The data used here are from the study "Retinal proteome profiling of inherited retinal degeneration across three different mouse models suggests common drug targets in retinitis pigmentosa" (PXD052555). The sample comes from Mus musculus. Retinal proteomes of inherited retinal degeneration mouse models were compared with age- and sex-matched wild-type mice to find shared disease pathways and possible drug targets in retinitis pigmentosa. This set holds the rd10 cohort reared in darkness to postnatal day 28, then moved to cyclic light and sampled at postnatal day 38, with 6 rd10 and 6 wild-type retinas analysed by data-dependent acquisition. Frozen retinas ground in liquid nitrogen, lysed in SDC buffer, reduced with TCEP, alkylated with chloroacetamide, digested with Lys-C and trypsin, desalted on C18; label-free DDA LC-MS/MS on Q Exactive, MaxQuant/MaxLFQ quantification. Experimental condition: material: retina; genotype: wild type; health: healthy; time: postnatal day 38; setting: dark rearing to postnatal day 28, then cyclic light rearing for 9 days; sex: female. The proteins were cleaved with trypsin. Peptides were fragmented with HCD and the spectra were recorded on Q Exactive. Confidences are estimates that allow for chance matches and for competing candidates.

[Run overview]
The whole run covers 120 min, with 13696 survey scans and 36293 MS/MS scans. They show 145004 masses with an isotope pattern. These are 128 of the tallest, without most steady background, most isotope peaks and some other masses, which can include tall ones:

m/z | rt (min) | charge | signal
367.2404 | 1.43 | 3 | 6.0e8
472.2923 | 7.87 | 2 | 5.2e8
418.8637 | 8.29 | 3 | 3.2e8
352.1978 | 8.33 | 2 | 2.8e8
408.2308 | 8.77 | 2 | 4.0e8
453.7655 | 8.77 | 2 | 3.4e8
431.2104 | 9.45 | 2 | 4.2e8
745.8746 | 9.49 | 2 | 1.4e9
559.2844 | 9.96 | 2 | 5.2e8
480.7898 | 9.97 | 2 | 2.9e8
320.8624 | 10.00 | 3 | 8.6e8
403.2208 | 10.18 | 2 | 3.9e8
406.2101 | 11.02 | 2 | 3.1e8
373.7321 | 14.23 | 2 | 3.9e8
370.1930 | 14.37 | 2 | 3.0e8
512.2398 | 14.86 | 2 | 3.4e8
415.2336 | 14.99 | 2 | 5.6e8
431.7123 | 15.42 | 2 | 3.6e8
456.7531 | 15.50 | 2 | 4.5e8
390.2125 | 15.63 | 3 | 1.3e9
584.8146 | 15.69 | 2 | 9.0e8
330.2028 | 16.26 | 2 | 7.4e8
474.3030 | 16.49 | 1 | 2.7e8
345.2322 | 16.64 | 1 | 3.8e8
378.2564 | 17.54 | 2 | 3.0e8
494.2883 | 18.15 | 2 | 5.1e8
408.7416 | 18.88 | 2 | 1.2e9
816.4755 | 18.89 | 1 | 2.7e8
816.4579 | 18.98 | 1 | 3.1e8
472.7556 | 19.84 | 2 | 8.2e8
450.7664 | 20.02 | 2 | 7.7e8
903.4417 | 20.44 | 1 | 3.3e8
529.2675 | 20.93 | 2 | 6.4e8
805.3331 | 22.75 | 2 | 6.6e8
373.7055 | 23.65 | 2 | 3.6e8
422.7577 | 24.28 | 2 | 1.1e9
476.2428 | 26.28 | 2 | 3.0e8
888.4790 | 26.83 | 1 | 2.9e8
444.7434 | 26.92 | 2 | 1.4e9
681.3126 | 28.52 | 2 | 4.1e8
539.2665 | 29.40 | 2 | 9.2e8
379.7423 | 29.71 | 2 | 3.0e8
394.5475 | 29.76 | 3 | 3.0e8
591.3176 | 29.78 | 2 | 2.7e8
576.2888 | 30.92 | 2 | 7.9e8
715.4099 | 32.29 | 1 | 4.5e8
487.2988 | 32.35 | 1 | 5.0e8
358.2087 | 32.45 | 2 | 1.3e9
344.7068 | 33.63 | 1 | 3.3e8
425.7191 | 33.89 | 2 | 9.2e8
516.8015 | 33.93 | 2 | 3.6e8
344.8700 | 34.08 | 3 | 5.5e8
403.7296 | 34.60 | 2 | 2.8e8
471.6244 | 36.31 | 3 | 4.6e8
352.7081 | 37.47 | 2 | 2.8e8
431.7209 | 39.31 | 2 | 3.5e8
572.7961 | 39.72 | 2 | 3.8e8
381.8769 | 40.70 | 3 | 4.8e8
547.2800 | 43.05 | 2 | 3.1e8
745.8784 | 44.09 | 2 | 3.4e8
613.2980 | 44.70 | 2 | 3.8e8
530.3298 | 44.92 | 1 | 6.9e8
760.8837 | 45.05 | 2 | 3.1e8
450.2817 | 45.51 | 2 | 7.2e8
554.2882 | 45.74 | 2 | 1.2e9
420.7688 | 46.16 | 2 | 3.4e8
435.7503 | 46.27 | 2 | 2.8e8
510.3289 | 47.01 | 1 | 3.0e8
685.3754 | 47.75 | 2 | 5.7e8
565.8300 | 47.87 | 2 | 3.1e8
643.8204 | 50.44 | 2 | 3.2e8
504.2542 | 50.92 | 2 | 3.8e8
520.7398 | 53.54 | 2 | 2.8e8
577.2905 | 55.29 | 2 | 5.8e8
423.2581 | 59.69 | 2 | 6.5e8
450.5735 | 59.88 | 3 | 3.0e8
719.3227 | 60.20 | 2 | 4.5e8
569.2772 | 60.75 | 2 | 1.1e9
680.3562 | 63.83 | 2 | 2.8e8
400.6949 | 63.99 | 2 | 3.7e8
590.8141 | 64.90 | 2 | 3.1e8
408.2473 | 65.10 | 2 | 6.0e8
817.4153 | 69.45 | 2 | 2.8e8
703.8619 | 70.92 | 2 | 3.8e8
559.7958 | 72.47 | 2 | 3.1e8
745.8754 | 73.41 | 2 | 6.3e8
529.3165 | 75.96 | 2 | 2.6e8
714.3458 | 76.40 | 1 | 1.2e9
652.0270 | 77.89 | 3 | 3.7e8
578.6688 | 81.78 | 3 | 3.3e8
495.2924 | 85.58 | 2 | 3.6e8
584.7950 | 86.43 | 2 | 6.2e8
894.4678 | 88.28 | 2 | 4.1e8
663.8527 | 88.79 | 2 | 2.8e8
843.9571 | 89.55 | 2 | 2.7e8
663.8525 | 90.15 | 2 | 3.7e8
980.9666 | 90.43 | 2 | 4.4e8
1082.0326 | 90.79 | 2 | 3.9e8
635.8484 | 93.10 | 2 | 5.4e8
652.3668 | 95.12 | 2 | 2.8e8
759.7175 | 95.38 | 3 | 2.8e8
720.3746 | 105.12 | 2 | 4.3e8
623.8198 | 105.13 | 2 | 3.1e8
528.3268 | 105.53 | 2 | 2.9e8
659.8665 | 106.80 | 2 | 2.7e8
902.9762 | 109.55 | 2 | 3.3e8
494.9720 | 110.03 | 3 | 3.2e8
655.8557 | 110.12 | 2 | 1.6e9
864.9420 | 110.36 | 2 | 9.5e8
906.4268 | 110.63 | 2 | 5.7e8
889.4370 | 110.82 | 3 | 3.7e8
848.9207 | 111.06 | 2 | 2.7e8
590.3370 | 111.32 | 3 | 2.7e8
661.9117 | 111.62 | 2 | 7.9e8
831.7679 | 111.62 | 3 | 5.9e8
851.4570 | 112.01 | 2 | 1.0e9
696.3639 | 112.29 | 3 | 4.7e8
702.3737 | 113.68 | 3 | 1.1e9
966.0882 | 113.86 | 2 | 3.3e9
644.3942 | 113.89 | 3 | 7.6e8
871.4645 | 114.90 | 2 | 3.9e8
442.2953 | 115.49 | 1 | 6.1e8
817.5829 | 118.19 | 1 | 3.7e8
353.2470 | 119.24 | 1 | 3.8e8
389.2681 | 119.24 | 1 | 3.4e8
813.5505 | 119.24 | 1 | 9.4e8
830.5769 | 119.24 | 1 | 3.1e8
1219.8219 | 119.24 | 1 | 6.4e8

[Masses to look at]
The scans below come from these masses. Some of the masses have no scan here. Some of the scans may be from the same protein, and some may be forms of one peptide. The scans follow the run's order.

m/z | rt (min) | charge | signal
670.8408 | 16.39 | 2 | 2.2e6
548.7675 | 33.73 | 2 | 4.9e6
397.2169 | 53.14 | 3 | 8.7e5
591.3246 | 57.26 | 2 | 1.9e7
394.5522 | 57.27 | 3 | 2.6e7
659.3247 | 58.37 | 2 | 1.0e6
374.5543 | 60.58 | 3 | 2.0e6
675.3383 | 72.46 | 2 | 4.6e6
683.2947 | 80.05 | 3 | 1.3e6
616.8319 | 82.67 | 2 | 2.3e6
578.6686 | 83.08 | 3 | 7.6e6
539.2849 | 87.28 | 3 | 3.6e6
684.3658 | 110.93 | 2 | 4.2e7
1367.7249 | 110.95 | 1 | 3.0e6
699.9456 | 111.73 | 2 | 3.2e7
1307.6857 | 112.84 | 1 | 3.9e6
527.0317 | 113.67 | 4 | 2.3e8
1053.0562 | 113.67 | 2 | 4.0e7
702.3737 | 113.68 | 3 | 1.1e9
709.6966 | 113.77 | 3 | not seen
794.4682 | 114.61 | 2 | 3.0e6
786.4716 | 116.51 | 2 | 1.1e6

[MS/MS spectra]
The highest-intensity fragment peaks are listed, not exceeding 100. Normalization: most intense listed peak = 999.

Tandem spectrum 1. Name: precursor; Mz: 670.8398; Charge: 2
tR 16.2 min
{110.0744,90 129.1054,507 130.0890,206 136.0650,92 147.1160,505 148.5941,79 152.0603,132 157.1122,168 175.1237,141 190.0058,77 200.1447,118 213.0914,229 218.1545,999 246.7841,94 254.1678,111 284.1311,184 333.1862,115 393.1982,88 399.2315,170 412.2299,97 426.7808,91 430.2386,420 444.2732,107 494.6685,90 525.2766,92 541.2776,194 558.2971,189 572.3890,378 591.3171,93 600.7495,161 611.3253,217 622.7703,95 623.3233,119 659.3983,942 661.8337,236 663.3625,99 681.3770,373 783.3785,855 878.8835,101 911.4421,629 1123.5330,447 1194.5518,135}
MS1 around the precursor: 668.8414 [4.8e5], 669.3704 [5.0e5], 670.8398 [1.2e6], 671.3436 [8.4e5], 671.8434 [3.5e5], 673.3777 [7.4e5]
Proposed peptides: not identified

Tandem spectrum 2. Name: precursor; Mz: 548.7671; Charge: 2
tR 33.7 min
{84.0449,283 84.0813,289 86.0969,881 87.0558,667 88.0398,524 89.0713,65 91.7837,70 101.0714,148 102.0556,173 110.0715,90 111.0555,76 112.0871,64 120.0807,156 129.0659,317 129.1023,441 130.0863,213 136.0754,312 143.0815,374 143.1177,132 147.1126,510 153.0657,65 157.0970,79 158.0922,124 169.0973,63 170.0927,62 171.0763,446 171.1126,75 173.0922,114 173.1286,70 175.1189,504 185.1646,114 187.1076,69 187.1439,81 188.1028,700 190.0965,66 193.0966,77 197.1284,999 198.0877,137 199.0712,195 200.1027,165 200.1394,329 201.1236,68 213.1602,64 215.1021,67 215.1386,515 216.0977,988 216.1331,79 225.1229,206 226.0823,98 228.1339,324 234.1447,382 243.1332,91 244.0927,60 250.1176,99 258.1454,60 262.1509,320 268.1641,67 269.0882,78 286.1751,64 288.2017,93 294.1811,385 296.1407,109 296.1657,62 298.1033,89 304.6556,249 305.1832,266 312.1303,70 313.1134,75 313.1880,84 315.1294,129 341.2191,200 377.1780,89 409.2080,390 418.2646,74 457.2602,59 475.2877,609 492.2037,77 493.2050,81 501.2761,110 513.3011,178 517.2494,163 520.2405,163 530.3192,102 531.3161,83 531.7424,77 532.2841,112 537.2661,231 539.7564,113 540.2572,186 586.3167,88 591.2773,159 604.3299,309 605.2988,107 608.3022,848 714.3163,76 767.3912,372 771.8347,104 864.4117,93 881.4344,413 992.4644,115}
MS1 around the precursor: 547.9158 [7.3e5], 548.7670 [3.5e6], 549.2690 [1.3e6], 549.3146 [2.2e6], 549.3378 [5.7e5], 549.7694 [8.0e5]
Proposed peptides:
* NTNYEGLASK 0.99
From: Diacylglycerol kinase epsilon (Dgke, Q9R1C6)
Ions assigned:
216.0977  b2
86.0969  immonium L/I
188.1028  a2
87.0558  a1
475.2877  y5
147.1126  y1
129.1023  y1-H2O
881.4344  y8
234.1447  y2
767.3912  y7
136.0754  immonium Y
604.3299  y6
84.0813  immonium K-NH3
84.0449  immonium E-H2O
305.1832  y3
130.0863  y1-NH3
199.0712  b2-NH3
540.2572  precursor-NH3^2
102.0556  immonium E
198.0877  b2-H2O
539.7564  precursor-H2O^2
864.4117  y8-NH3
586.3167  y6-H2O
493.2050  b4
216.1331  y2-H2O
313.1134  b3-NH3
418.2646  y4
312.1303  b3-H2O

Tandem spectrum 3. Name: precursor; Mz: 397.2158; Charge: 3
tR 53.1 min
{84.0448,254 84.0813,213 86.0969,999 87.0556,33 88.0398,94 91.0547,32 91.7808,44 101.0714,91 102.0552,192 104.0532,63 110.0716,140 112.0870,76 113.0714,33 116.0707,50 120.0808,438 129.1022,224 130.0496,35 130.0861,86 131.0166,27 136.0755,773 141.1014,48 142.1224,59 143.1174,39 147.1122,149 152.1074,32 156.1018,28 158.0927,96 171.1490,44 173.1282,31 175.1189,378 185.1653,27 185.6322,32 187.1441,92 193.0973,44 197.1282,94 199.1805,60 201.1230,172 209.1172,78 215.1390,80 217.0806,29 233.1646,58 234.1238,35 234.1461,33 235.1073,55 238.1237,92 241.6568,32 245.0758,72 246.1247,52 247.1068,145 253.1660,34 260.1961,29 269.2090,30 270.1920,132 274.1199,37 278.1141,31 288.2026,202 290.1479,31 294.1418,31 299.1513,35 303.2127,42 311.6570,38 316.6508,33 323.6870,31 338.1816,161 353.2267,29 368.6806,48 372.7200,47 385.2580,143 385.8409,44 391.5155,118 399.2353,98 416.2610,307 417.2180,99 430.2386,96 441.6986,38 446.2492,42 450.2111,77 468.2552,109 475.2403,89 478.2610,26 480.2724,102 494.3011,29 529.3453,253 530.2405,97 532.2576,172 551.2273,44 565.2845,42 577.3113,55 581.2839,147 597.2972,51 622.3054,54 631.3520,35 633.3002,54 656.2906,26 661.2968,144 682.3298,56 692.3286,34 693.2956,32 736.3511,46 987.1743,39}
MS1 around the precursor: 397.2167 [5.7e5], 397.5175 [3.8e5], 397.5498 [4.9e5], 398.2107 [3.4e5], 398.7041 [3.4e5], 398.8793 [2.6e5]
Proposed peptides:
* RLM[+15.9949]DELQLR 0.99
From: Rod outer segment membrane protein 1 (Rom1, P32958)
Ions assigned:
86.0969  immonium L/I
175.1189  y1
416.2610  y3
84.0448  immonium E-H2O
529.3453  y4
288.2026  y2
102.0552  immonium E
532.2576  b4
661.2968  b5
270.1920  b2
468.2552  b4-CH4SO
399.2353  y3-NH3
158.0927  y1-NH3
88.0398  immonium D
101.0714  immonium Q
209.1172  b3^2
112.0870  immonium R-NH3
104.0532  immonium M
633.3002  a5
597.2972  b5-CH4SO
253.1660  b2-NH3
353.2267  b3-CH4SO

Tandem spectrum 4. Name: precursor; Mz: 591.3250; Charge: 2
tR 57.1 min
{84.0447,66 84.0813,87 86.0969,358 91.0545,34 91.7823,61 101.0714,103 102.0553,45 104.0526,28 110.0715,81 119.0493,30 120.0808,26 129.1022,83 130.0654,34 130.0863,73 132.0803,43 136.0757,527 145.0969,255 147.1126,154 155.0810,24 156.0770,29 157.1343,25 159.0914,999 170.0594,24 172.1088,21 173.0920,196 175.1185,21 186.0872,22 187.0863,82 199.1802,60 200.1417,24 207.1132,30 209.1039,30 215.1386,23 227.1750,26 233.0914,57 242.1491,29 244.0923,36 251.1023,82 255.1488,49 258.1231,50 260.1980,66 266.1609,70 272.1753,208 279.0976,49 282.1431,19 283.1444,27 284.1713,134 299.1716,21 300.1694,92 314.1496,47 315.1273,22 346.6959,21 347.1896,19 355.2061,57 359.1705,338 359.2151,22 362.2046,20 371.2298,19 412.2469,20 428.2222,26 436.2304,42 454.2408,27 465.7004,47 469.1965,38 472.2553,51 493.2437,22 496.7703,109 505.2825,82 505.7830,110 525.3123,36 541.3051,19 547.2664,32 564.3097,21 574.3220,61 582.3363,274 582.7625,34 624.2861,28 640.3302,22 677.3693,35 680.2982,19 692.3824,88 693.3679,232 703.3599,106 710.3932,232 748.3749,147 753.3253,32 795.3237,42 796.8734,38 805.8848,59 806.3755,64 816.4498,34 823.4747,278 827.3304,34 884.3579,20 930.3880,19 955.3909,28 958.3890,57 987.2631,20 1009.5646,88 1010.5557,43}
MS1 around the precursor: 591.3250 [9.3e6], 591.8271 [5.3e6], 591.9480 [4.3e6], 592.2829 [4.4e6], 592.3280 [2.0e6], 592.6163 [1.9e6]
Proposed peptides:
* TAWLQGGLAHK 0.99
From: Rod outer segment membrane protein 1 (Rom1, P32958)
Ions assigned:
159.0914  immonium W
86.0969  immonium L/I
359.1705  b3
823.4747  y8
582.3363  y6
145.0969  a2
693.3679  y7-NH3
710.3932  y7
272.1753  WL-CO internal
173.0920  b2
147.1126  y1
284.1713  y2
496.7703  y9-NH3^2
101.0714  immonium Q
300.1694  WL internal
1009.5646  y9
84.0813  immonium K-NH3
129.1022  y1-H2O
505.2825  y9^2
110.0715  immonium H
130.0863  y1-NH3
266.1609  y2-H2O
84.0447  immonium Q-NH3
355.2061  y3
472.2553  b4
258.1231  AW internal
525.3123  y5
209.1039  AH internal
242.1491  LQ internal
454.2408  b4-H2O
155.0810  b2-H2O
186.0872  QG internal
299.1716  LQG internal
412.2469  y8^2
347.1896  y7-NH3^2

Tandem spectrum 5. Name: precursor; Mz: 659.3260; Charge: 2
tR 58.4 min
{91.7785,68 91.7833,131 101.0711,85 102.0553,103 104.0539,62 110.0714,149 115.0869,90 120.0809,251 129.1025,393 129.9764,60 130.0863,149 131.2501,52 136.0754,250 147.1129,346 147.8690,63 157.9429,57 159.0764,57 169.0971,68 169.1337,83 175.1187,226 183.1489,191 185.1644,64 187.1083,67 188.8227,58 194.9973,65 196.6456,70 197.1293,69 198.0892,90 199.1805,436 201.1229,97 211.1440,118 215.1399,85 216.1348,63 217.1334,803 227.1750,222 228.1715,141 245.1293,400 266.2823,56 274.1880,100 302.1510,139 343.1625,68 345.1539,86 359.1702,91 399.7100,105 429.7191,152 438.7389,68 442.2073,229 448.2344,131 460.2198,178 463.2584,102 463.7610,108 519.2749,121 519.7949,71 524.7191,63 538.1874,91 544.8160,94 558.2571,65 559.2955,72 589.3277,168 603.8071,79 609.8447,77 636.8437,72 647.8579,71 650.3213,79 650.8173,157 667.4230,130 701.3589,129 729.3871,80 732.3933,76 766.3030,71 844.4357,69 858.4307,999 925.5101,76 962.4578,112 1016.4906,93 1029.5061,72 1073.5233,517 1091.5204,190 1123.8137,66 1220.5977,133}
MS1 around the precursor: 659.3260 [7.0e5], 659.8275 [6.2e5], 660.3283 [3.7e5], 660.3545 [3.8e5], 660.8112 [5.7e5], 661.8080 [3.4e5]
Proposed peptides:
* PFGGTPGDELATR 0.99
From: ARF GTPase-activating protein GIT1 (Git1, Q68FF6)
Ions assigned:
858.4307  y8
217.1334  a2
1073.5233  y11
245.1293  b2
120.0809  immonium F
442.2073  b5-H2O
175.1187  y1
460.2198  b5
589.3277  y5
650.8173  precursor-NH3^2
429.7191  y8^2
302.1510  b3
1220.5977  y12
102.0553  immonium E
1016.4906  y10
359.1702  b4
650.3213  precursor-H2O^2
159.0764  GT internal

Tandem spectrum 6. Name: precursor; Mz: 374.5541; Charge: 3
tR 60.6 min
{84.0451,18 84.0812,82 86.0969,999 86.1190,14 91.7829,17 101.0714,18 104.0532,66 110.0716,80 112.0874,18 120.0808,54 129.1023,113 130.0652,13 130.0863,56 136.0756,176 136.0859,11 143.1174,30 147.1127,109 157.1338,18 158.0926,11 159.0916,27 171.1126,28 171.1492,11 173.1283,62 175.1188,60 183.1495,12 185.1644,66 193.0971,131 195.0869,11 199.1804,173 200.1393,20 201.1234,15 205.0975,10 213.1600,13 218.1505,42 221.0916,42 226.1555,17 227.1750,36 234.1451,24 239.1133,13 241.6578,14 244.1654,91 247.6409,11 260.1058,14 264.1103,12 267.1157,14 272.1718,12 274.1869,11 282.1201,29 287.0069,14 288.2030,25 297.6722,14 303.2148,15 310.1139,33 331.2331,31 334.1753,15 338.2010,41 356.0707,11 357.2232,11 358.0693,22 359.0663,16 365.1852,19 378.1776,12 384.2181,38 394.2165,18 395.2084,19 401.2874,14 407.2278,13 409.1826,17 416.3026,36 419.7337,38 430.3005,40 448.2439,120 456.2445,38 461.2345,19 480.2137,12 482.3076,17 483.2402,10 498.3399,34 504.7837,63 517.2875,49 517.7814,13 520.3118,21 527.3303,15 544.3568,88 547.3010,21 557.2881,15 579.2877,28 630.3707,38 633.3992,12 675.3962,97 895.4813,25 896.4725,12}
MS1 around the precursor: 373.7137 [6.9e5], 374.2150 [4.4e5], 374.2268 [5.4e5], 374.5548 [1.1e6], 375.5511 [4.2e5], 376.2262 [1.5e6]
Proposed peptides:
* ILGYMQLRK 0.99
From: NADH-ubiquinone oxidoreductase chain 1 (Mtnd1, P03888)
Ions assigned:
86.0969  immonium L/I
136.0756  immonium Y
199.1804  a2
193.0971  GY-CO internal
448.2439  y7^2
129.1023  y1-H2O
147.1127  y1
675.3962  y5
544.3568  y4
84.0812  immonium K-NH3
104.0532  immonium M
504.7837  y8^2
130.0863  y1-NH3
221.0916  GY internal
338.2010  y5^2
419.7337  y6^2
227.1750  b2
143.1174  LG-CO internal
171.1126  LG internal
895.4813  y7
200.1393  y3-NH3^2
112.0874  immonium R-NH3
84.0451  immonium Q-NH3
101.0714  immonium Q
527.3303  y4-NH3
303.2148  y2
334.1753  LGY internal
260.1058  MQ internal

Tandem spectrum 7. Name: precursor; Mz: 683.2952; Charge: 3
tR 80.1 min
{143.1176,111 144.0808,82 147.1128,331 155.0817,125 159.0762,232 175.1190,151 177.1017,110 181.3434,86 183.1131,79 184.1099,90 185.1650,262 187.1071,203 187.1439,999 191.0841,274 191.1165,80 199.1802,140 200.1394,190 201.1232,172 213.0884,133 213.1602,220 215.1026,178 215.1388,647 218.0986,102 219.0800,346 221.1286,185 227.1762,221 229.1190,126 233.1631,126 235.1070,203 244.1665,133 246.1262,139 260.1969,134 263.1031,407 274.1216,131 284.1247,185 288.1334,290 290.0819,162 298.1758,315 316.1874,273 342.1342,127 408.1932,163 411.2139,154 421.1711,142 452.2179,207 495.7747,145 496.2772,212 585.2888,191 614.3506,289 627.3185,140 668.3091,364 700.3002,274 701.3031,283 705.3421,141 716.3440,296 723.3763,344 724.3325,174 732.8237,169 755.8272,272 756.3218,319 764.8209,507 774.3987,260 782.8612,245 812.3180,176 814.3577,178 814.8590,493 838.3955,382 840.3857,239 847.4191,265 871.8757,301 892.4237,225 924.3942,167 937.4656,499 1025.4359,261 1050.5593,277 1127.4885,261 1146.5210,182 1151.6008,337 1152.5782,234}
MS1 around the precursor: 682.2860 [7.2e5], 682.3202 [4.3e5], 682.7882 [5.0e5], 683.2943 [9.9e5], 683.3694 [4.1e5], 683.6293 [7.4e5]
Proposed peptides:
* GTFDVEC[+57.0215]LTTDHYTGGM[+15.9949]K 0.99
From: Ceruloplasmin (Cp, Q61147)
Ions assigned:
764.8209  y13^2
147.1128  y1
756.3218  y13-H2O^2 M+1
871.8757  y15^2
288.1334  b3-H2O
700.3002  y12^2
755.8272  y13-H2O^2
1025.4359  y9
159.0762  b2
814.3577  y14^2
732.8237  y13-CH4SO^2
924.3942  y8
408.1932  y4
421.1711  b4

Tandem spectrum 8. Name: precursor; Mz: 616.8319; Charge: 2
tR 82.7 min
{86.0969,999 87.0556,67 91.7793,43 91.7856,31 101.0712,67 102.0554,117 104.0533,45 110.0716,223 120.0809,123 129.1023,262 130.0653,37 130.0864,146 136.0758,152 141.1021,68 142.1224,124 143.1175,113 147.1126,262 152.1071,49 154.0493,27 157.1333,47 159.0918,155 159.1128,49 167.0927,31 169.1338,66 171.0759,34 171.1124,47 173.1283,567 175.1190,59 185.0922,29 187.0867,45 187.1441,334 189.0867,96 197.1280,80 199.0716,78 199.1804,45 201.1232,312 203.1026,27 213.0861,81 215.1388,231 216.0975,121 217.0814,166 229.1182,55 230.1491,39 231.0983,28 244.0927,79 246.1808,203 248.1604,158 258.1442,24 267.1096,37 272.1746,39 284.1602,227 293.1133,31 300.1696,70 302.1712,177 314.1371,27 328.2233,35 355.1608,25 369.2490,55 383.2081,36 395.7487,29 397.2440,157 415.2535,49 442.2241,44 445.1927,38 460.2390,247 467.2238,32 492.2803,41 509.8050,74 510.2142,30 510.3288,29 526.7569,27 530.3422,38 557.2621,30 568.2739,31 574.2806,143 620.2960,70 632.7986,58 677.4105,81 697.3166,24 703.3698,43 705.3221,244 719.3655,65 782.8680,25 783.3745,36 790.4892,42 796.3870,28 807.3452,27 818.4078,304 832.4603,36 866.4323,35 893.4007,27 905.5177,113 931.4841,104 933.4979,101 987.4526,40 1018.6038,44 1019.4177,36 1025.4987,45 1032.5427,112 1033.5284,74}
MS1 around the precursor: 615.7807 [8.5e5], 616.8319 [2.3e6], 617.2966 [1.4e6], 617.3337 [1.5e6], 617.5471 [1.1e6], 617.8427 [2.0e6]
Proposed peptides:
* SLTLLMNPDTK 0.99
From: Ceruloplasmin (Cp, Q61147)
Ions assigned:
86.0969  immonium L/I
173.1283  a2
187.1441  LT-CO internal
201.1232  b2
818.4078  y7
129.1023  y1-H2O
147.1126  y1
460.2390  y4
705.3221  y6
215.1388  LT internal
284.1602  b3-H2O
302.1712  b3
217.0814  DT internal
248.1604  y2
397.2440  b4-H2O
130.0864  y1-NH3
574.2806  y5
1032.5427  y9
931.4841  y8
189.0867  DT-CO internal
213.0861  PD internal
197.1280  LT-H2O internal
199.0716  DT-H2O internal
87.0556  immonium N
415.2535  b4
104.0533  immonium M
442.2241  y4-H2O
230.1491  y2-H2O
328.2233  LTL internal
557.2621  y5-NH3
510.3288  b5-H2O
185.0922  PD-CO internal

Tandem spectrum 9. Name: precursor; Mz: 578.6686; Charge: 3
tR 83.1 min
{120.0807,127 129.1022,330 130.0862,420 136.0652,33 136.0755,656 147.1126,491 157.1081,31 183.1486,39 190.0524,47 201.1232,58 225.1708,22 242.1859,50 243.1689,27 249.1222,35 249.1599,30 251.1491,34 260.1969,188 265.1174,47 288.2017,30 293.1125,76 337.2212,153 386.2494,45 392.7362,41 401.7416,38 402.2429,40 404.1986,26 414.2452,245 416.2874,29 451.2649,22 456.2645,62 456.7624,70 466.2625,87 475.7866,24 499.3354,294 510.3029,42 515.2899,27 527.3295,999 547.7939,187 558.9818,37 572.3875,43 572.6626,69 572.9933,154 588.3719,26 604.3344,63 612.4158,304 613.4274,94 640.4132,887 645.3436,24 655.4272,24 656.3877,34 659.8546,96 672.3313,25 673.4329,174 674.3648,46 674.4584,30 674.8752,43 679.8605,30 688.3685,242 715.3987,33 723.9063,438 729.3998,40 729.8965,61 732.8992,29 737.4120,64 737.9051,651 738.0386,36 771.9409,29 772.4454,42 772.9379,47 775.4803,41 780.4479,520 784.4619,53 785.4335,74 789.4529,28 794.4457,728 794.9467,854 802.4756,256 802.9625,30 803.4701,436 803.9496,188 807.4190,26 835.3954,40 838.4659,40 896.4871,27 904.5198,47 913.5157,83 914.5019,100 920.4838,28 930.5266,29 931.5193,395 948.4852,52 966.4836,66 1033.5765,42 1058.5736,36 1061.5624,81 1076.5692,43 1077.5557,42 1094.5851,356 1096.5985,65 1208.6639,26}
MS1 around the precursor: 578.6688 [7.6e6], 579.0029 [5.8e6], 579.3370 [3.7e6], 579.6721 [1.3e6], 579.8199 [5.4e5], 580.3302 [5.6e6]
Proposed peptides:
* RISGLIYEETRGVLK 0.99
From: Histone H4 (H4c1, P62806)
Ions assigned:
527.3295  b5
640.4132  b6
794.9467  b14^2 M+1
794.4457  b14^2
136.0755  immonium Y
737.9051  b13^2
780.4479  y14-H2O^2
147.1126  y1
723.9063  y13-H2O^2
803.4701  b7
130.0862  y1-NH3
931.5193  y8
1094.5851  y9
129.1022  y1-H2O
612.4158  a6
499.3354  a5
802.4756  y7
414.2452  b4
688.3685  b12^2
260.1969  y2
547.7939  y9^2
673.4329  y6
572.9933  precursor-NH3^3
337.2212  y6^2
914.5019  b8-H2O
659.8546  b11^2
466.2625  y8^2
913.5157  y8-H2O
1061.5624  b9
293.1125  YE internal
785.4335  b14-H2O^2
572.6626  precursor-H2O^3
604.3344  y10^2
201.1232  IS internal
784.4619  y7-H2O
242.1859  y2-H2O
265.1174  YE-CO internal
386.2494  a4
572.3875  y5
1076.5692  y9-H2O
510.3029  b5-NH3
1077.5557  y9-NH3
775.4803  a7
392.7362  y7-H2O^2
402.2429  b7^2
401.7416  y7^2
679.8605  b12-NH3^2
416.2874  y4
732.8992  y13^2
789.4529  y14^2
243.1689  y2-NH3
655.4272  y6-H2O

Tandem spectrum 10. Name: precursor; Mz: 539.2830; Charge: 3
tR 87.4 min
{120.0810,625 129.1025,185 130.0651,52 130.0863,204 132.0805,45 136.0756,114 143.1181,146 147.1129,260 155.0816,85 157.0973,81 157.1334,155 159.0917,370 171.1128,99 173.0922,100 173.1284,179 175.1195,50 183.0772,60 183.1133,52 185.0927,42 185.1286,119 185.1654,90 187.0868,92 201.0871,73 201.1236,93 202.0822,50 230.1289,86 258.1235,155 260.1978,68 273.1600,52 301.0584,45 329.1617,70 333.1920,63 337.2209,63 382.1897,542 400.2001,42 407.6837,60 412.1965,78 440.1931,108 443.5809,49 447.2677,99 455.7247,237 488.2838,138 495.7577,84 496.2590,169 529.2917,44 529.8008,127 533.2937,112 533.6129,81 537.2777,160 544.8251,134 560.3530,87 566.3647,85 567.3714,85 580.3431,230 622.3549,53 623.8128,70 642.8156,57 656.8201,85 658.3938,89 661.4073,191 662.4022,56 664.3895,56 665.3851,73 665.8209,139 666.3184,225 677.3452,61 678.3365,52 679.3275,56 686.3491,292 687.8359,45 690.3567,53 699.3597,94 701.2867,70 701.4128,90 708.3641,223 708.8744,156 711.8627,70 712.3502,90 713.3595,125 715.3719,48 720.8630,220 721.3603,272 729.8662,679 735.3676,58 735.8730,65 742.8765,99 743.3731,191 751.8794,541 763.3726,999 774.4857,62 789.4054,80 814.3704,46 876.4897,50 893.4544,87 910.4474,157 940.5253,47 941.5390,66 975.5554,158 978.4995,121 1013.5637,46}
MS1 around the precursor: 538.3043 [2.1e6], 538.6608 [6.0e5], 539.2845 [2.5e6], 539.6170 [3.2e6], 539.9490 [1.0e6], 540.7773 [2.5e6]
Proposed peptides:
* ISGLIYEETRGVLK plus a calcium ion in place of two protons (+37.947 Da), site not determined 0.40
From: Histone H4 (H4c1, P62806), if the peptide is right
Ions assigned:
751.8794  y13^2
147.1129  y1
708.3641  y12^2
130.0863  y1-NH3
743.3731  y13-NH3^2
129.1025  y1-H2O
173.1284  a2
136.0756  immonium Y
742.8765  y13-H2O^2
699.3597  y12-H2O^2
201.1236  b2
533.6129  precursor-NH3^3
260.1978  y2
735.8730  b13^2 M+1
337.2209  y6^2
735.3676  b13^2
183.1133  b2-H2O
814.3704  b7

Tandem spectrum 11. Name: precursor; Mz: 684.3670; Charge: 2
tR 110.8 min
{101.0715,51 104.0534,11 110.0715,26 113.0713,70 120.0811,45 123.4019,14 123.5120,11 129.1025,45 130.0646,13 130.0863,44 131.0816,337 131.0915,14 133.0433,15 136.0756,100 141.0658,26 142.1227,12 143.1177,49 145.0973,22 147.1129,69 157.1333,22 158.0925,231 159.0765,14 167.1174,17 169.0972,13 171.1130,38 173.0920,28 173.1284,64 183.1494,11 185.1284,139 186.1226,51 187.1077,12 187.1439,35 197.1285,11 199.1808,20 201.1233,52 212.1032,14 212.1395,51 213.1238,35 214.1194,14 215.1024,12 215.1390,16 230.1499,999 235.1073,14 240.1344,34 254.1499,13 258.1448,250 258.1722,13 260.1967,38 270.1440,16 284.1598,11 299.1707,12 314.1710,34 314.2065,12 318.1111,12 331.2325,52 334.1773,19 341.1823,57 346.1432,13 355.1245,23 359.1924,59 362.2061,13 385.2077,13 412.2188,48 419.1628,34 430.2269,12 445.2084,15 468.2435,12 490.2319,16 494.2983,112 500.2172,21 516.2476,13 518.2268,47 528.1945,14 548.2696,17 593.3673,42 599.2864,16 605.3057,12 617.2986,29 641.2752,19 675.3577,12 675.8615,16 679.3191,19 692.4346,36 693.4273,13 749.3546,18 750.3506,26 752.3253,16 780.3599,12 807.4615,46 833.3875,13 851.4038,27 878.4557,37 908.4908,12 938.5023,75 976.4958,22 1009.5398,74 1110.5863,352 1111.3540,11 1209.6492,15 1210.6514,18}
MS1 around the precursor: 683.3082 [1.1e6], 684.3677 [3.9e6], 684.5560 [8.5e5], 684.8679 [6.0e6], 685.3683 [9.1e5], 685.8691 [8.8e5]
Proposed peptides:
* [+57.0215]-TVTAMDVVYALK 0.85
From: Histone H4 (H4c1, P62806)
Ions assigned:
230.1499  a2
1110.5863  y10
131.0816  a1
258.1448  b2
185.1284  AL internal
494.2983  y4
136.0756  immonium Y
938.5023  y8
1009.5398  y9
147.1129  y1
173.1284  VT-CO internal
359.1924  b3
341.1823  b3-H2O
331.2325  y3
201.1233  VT internal
412.2188  b4-H2O
807.4615  y7
129.1025  y1-H2O
130.0863  y1-NH3
593.3673  y5
260.1967  y2
692.4346  y6
419.1628  TAMD internal
314.1710  DVV internal
240.1344  b2-H2O
173.0920  TA internal
157.1333  AL-CO internal
145.0973  TA-CO internal
334.1773  VYA internal
1210.6514  y11 M+1
675.8615  precursor-H2O^2 M+1
1209.6492  y11
445.2084  MDVV internal
159.0765  b1
235.1073  YA internal
346.1432  MDV internal
362.2061  VVY internal
675.3577  precursor-H2O^2
318.1111  AMD internal
215.1024  DV internal
187.1077  DV-CO internal
430.2269  b4
314.2065  y3-NH3
104.0534  immonium M

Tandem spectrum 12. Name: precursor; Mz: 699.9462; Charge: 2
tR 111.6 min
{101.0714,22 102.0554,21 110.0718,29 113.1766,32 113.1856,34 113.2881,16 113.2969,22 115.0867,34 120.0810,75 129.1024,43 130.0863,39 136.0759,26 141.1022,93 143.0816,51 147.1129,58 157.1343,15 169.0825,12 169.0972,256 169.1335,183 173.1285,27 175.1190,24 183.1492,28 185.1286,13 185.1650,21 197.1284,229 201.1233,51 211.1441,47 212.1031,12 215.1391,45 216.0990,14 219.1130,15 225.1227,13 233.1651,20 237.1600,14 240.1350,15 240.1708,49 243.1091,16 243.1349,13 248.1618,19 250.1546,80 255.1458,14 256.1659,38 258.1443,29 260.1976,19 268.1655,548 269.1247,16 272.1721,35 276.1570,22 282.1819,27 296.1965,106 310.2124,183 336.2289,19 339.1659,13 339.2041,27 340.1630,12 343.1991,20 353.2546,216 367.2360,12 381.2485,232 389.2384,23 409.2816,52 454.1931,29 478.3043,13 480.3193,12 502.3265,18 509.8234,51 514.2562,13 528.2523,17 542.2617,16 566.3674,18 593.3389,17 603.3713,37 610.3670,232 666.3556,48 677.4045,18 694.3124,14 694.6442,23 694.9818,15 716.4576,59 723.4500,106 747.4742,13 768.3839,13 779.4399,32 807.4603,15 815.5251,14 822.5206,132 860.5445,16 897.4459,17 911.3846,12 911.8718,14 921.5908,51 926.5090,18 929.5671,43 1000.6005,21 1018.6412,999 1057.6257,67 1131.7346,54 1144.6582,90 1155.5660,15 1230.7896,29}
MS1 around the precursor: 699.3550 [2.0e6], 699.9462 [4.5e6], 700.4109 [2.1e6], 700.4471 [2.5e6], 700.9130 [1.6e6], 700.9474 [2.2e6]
Proposed peptides:
* APVLPVVLPLQPR 0.99
From: Rod outer segment membrane protein 1 (Rom1, P32958)
Ions assigned:
1018.6412  y9
268.1655  b3
169.0972  b2
610.3670  y5
381.2485  b4
197.1284  PV internal
353.2546  a4
169.1335  PV-CO internal
310.2124  PVL internal
822.5206  y7
296.1965  PVV internal
723.4500  y6
141.1022  a2
250.1546  b3-H2O
1131.7346  y10
409.2816  VLPV internal
509.8234  y9^2
921.5908  y8
240.1708  a3
211.1441  LP internal
272.1721  y2
1230.7896  y11
183.1492  LP-CO internal
339.2041  PLQ internal
175.1190  y1
101.0714  immonium Q
566.3674  y10^2
593.3389  y5-NH3
255.1458  y2-NH3
478.3043  b5

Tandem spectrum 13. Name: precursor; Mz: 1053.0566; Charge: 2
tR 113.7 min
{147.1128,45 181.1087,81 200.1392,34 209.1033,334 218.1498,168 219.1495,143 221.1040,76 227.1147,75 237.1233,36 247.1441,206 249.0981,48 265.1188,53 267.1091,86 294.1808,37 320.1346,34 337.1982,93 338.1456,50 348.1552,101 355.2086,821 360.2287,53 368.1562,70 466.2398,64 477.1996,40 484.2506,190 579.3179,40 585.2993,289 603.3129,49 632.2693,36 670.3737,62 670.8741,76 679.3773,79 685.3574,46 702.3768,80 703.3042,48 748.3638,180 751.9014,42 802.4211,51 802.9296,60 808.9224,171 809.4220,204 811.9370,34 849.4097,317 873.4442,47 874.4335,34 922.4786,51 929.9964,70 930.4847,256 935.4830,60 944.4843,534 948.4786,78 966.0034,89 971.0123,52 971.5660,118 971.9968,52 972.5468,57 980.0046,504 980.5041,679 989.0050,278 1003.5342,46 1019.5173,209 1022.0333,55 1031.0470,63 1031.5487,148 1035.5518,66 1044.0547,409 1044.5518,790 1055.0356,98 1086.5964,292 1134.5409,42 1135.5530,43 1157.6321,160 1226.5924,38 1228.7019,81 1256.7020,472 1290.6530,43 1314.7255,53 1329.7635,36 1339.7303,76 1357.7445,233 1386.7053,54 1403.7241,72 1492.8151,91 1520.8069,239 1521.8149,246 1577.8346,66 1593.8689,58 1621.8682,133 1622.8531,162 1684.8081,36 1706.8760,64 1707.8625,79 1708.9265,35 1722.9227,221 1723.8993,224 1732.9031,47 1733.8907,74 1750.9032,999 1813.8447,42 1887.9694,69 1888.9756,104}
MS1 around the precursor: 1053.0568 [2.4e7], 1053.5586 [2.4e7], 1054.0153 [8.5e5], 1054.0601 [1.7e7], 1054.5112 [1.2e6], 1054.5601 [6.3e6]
Proposed peptides:
* VFLENVIRDAVTYTEHAK 0.99
From: Histone H4 (H4c1, P62806)
Ions assigned:
1750.9032  b15
355.2086  y3
1044.5518  precursor-NH3^2
980.5041  b17^2 M+1
944.4843  b16^2
980.0046  b17^2
1256.7020  b11
1044.0547  precursor-H2O^2
209.1033  HA internal
849.4097  y7
1086.5964  b9
585.2993  y5
1521.8149  b13 M+1
1520.8069  b13
1357.7445  b12
1019.5173  y9
247.1441  b2
809.4220  y14^2 M+1
484.2506  y4
748.3638  y6
808.9224  y14^2
218.1498  y2
1157.6321  b10
219.1495  a2
1621.8682  b14
971.5660  b8
1888.9756  b16 M+1
337.1982  y3-H2O
1492.8151  a13
267.1091  EH internal
181.1087  HA-CO internal
1228.7019  a11
702.3768  b6
679.3773  b12^2
948.4786  y8
1339.7303  b12-H2O
670.8741  b12-H2O^2 M+1
1733.8907  b15-NH3
1403.7241  y12
368.1562  TEH internal
1887.9694  b16
466.2398  y4-H2O
670.3737  b12-H2O^2
935.4830  b16-H2O^2
802.9296  b14-H2O^2 M+1
1593.8689  a14
1386.7053  y12-NH3
265.1188  TY internal
360.2287  b3
802.4211  b14-H2O^2
338.1456  EHA internal
603.3129  b5
249.0981  EH-H2O internal
873.4442  y15^2
1732.9031  b15-H2O
685.3574  b6-NH3
147.1128  y1
1135.5530  y10 M+1
1290.6530  y11
1134.5409  y10
751.9014  y13^2
579.3179  b10^2
237.1233  TY-CO internal
200.1392  y2-H2O
320.1346  EHA-H2O internal

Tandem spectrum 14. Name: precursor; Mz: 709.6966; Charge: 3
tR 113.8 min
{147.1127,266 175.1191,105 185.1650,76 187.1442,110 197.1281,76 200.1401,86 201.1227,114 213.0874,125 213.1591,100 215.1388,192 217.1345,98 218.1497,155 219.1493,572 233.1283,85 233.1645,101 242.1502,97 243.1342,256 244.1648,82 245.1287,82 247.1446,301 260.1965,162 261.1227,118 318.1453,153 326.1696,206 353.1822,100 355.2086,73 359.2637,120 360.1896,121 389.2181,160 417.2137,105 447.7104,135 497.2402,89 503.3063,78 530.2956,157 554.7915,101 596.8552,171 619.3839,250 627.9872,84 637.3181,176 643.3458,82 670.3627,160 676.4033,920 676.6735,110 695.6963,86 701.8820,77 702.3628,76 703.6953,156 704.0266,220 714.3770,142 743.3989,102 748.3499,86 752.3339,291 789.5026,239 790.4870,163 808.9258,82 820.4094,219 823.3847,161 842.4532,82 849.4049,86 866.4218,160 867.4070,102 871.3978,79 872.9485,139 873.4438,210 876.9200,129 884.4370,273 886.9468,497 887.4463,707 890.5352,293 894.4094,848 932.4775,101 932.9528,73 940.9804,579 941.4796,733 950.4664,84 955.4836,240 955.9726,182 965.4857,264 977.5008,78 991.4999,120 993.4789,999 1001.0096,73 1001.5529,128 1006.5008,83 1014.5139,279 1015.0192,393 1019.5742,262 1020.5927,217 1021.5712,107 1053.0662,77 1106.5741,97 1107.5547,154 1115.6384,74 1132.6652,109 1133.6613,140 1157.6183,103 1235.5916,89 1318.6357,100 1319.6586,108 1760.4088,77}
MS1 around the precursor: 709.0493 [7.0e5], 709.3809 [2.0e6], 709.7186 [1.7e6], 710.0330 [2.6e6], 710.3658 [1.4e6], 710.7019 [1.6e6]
Against scan 13, the neutral mass is about 21.97 Da heavier. Shared peaks include that scan's b2, y1, y2, y3, y7 and y14^2. Shifted by that mass, divided by the ion's charge: that scan's b16^2 to 955.4836, y15^2 to 884.4370.
Proposed peptides:
* VFLENVIRDAVTYTEHAK with a sodium ion in place of a proton (+21.982 Da) (unlocalised) 0.90
From: Histone H4 (H4c1, P62806)
Ions assigned:
941.4796  y16^2 M+1
887.4463  b15^2 M+1
940.9804  y16^2
219.1493  a2
886.9468  b15^2
1015.0192  y17^2 M+1
247.1446  b2
1014.5139  y17^2
884.4370  y15^2
147.1127  y1
955.4836  b16^2
704.0266  precursor-NH3^3
637.3181  y11-NH3^2
703.6953  precursor-H2O^3
218.1497  y2
201.1227  y2-NH3
676.6735  y17^3
554.7915  b9^2
849.4049  y7
200.1401  y2-H2O
808.9258  y14^2
702.3628  y12^2
355.2086  y3

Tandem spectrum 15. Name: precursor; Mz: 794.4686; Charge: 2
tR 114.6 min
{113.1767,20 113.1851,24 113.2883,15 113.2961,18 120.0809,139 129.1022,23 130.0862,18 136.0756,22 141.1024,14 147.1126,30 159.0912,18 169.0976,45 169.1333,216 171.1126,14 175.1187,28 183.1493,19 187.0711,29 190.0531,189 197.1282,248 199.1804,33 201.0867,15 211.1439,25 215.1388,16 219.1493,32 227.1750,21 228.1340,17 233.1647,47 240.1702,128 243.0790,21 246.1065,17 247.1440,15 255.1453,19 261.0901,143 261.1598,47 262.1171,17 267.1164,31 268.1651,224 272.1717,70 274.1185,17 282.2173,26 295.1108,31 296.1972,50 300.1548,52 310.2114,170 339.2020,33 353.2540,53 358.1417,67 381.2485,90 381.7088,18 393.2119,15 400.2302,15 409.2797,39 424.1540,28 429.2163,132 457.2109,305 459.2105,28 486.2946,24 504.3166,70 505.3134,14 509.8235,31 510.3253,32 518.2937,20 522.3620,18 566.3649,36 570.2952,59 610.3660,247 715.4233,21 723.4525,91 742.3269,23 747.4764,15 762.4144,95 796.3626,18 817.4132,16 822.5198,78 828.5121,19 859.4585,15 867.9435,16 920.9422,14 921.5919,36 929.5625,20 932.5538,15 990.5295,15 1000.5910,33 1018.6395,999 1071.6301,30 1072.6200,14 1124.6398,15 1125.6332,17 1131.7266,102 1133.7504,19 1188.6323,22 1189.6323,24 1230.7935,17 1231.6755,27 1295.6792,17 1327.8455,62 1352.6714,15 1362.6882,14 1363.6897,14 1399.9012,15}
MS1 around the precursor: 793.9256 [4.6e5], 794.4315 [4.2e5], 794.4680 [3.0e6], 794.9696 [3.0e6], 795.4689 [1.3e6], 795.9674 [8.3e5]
Against scan 12, the neutral mass is about 189.04 Da heavier. Shared peaks include scan 12's y6, y7, y8, y9, y9^2, y10, y10^2 and y11. Moved by the same mass: that scan's b2 to 358.1417 (b3 here), b3 to 457.2109 (b4 here), b4 to 570.2952 (b5 here).
Proposed peptides:
* [+42.0106]-M[+15.9949]APVLPVVLPLQPR 0.99
From: Rod outer segment membrane protein 1 (Rom1, P32958)
Ions assigned:
1018.6395  y9
457.2109  b4
197.1282  PV internal
610.3660  y5
268.1651  APV internal
169.1333  PV-CO internal
190.0531  b1
310.2114  PVL internal
261.0901  b2
429.2163  a4
1131.7266  y10
723.4525  y6
381.2485  APVL internal
822.5198  y7
272.1717  y2
358.1417  b3
1327.8455  y12
570.2952  b5
296.1972  PVV internal
169.0976  AP internal
409.2797  VLPV internal
566.3649  y10^2
921.5919  y8
339.2020  PLQ internal
510.3253  y9^2 M+1
509.8235  y9^2
175.1187  y1
211.1439  LP internal
243.0790  b2-H2O
183.1493  LP-CO internal
255.1453  y2-NH3
1230.7935  y11
393.2119  b4-CH4SO
400.2302  y3
141.1024  AP-CO internal

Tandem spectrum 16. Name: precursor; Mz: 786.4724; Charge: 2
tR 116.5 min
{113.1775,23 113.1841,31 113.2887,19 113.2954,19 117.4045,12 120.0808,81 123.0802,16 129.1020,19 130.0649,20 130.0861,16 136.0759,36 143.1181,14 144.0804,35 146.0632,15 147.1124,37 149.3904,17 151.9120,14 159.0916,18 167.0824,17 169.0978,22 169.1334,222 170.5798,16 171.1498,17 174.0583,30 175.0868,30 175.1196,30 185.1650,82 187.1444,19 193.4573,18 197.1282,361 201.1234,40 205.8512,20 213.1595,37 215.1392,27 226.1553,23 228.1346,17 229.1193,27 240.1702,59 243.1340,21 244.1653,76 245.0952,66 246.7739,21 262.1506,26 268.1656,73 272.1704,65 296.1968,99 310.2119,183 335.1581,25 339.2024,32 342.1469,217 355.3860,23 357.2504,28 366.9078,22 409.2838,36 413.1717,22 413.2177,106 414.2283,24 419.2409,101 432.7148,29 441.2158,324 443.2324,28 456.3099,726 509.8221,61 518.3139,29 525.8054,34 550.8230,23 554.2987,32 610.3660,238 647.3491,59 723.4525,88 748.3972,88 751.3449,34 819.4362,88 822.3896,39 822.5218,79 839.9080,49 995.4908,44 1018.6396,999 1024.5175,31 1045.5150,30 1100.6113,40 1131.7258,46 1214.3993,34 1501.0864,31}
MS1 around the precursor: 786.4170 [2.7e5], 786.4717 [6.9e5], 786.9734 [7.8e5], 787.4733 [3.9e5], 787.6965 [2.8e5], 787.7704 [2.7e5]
Against scan 15, this peptide measures about 15.99 Da lighter. Shared peaks include scan 15's y1, y2, y5, y6, y7, y9, y9^2 and y10. Moved by the same mass: scan 15's b1 to 174.0583, b2 to 245.0952, b3 to 342.1469, b4 to 441.2158, b5 to 554.2987.
Proposed peptides:
* [+42.0106]-MAPVLPVVLPLQPR 0.99
From: Rod outer segment membrane protein 1 (Rom1, P32958)
Ions assigned:
1018.6396  y9
441.2158  b4
610.3660  y5
342.1469  b3
310.2119  PVL internal
296.1968  PVV internal
723.4525  y6
822.5218  y7
268.1656  APV internal
245.0952  b2
272.1704  y2
509.8221  y9^2
1131.7258  y10
409.2838  VLPV internal
339.2024  PLQ internal
554.2987  b5
174.0583  b1
175.1196  y1
146.0632  a1

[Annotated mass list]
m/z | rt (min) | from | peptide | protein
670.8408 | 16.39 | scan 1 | unknown | -
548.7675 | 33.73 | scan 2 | NTNYEGLASK | Dgke
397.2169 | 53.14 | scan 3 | RLM[+15.9949]DELQLR | Rom1
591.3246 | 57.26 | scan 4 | TAWLQGGLAHK | Rom1
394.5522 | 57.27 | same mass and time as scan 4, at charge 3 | TAWLQGGLAHK | Rom1
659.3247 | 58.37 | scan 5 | PFGGTPGDELATR | Git1
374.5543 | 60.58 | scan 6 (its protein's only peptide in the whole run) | ILGYMQLRK | Mtnd1 (rests on one peptide)
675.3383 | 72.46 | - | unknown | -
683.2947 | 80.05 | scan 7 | GTFDVEC[+57.0215]LTTDHYTGGM[+15.9949]K | Cp
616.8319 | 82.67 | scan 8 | SLTLLMNPDTK | Cp
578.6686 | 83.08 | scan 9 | RISGLIYEETRGVLK | H4c1
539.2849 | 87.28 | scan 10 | ISGLIYEETRGVLK with a calcium ion in place of two protons (+37.947 Da) (unlocalised) (only a guess) | H4c1, if the peptide is right
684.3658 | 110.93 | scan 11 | [+57.0215]-TVTAMDVVYALK | H4c1
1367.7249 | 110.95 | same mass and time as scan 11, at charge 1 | [+57.0215]-TVTAMDVVYALK | H4c1
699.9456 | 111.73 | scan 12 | APVLPVVLPLQPR | Rom1
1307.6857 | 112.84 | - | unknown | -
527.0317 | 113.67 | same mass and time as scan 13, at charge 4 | VFLENVIRDAVTYTEHAK | H4c1
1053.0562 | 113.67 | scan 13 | VFLENVIRDAVTYTEHAK | H4c1
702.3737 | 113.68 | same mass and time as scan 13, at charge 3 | VFLENVIRDAVTYTEHAK | H4c1
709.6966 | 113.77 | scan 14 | VFLENVIRDAVTYTEHAK, carrying a sodium ion in place of a proton (+21.982 Da) at an undetermined site | H4c1
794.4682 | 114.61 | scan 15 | [+42.0106]-M[+15.9949]APVLPVVLPLQPR | Rom1
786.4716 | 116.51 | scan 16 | [+42.0106]-MAPVLPVVLPLQPR | Rom1

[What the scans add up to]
- Scans 3, 4, 12, 15 and 16: 4 peptides of Rod outer segment membrane protein 1 (Rom1, P32958). These scans cover residues 1-14, 157-165 and 321-331 of its 351 residues.
- Scans 7 and 8: 2 peptides of Ceruloplasmin (Cp, Q61147). These scans cover residues 677-705 of its 1061 residues.
- Scans 9, 11, 13 and 14: 3 peptides of Histone H4 (H4c1, P62806). These scans cover residues 46-78 and 81-92 of its 103 residues. Scan 10 may belong here too.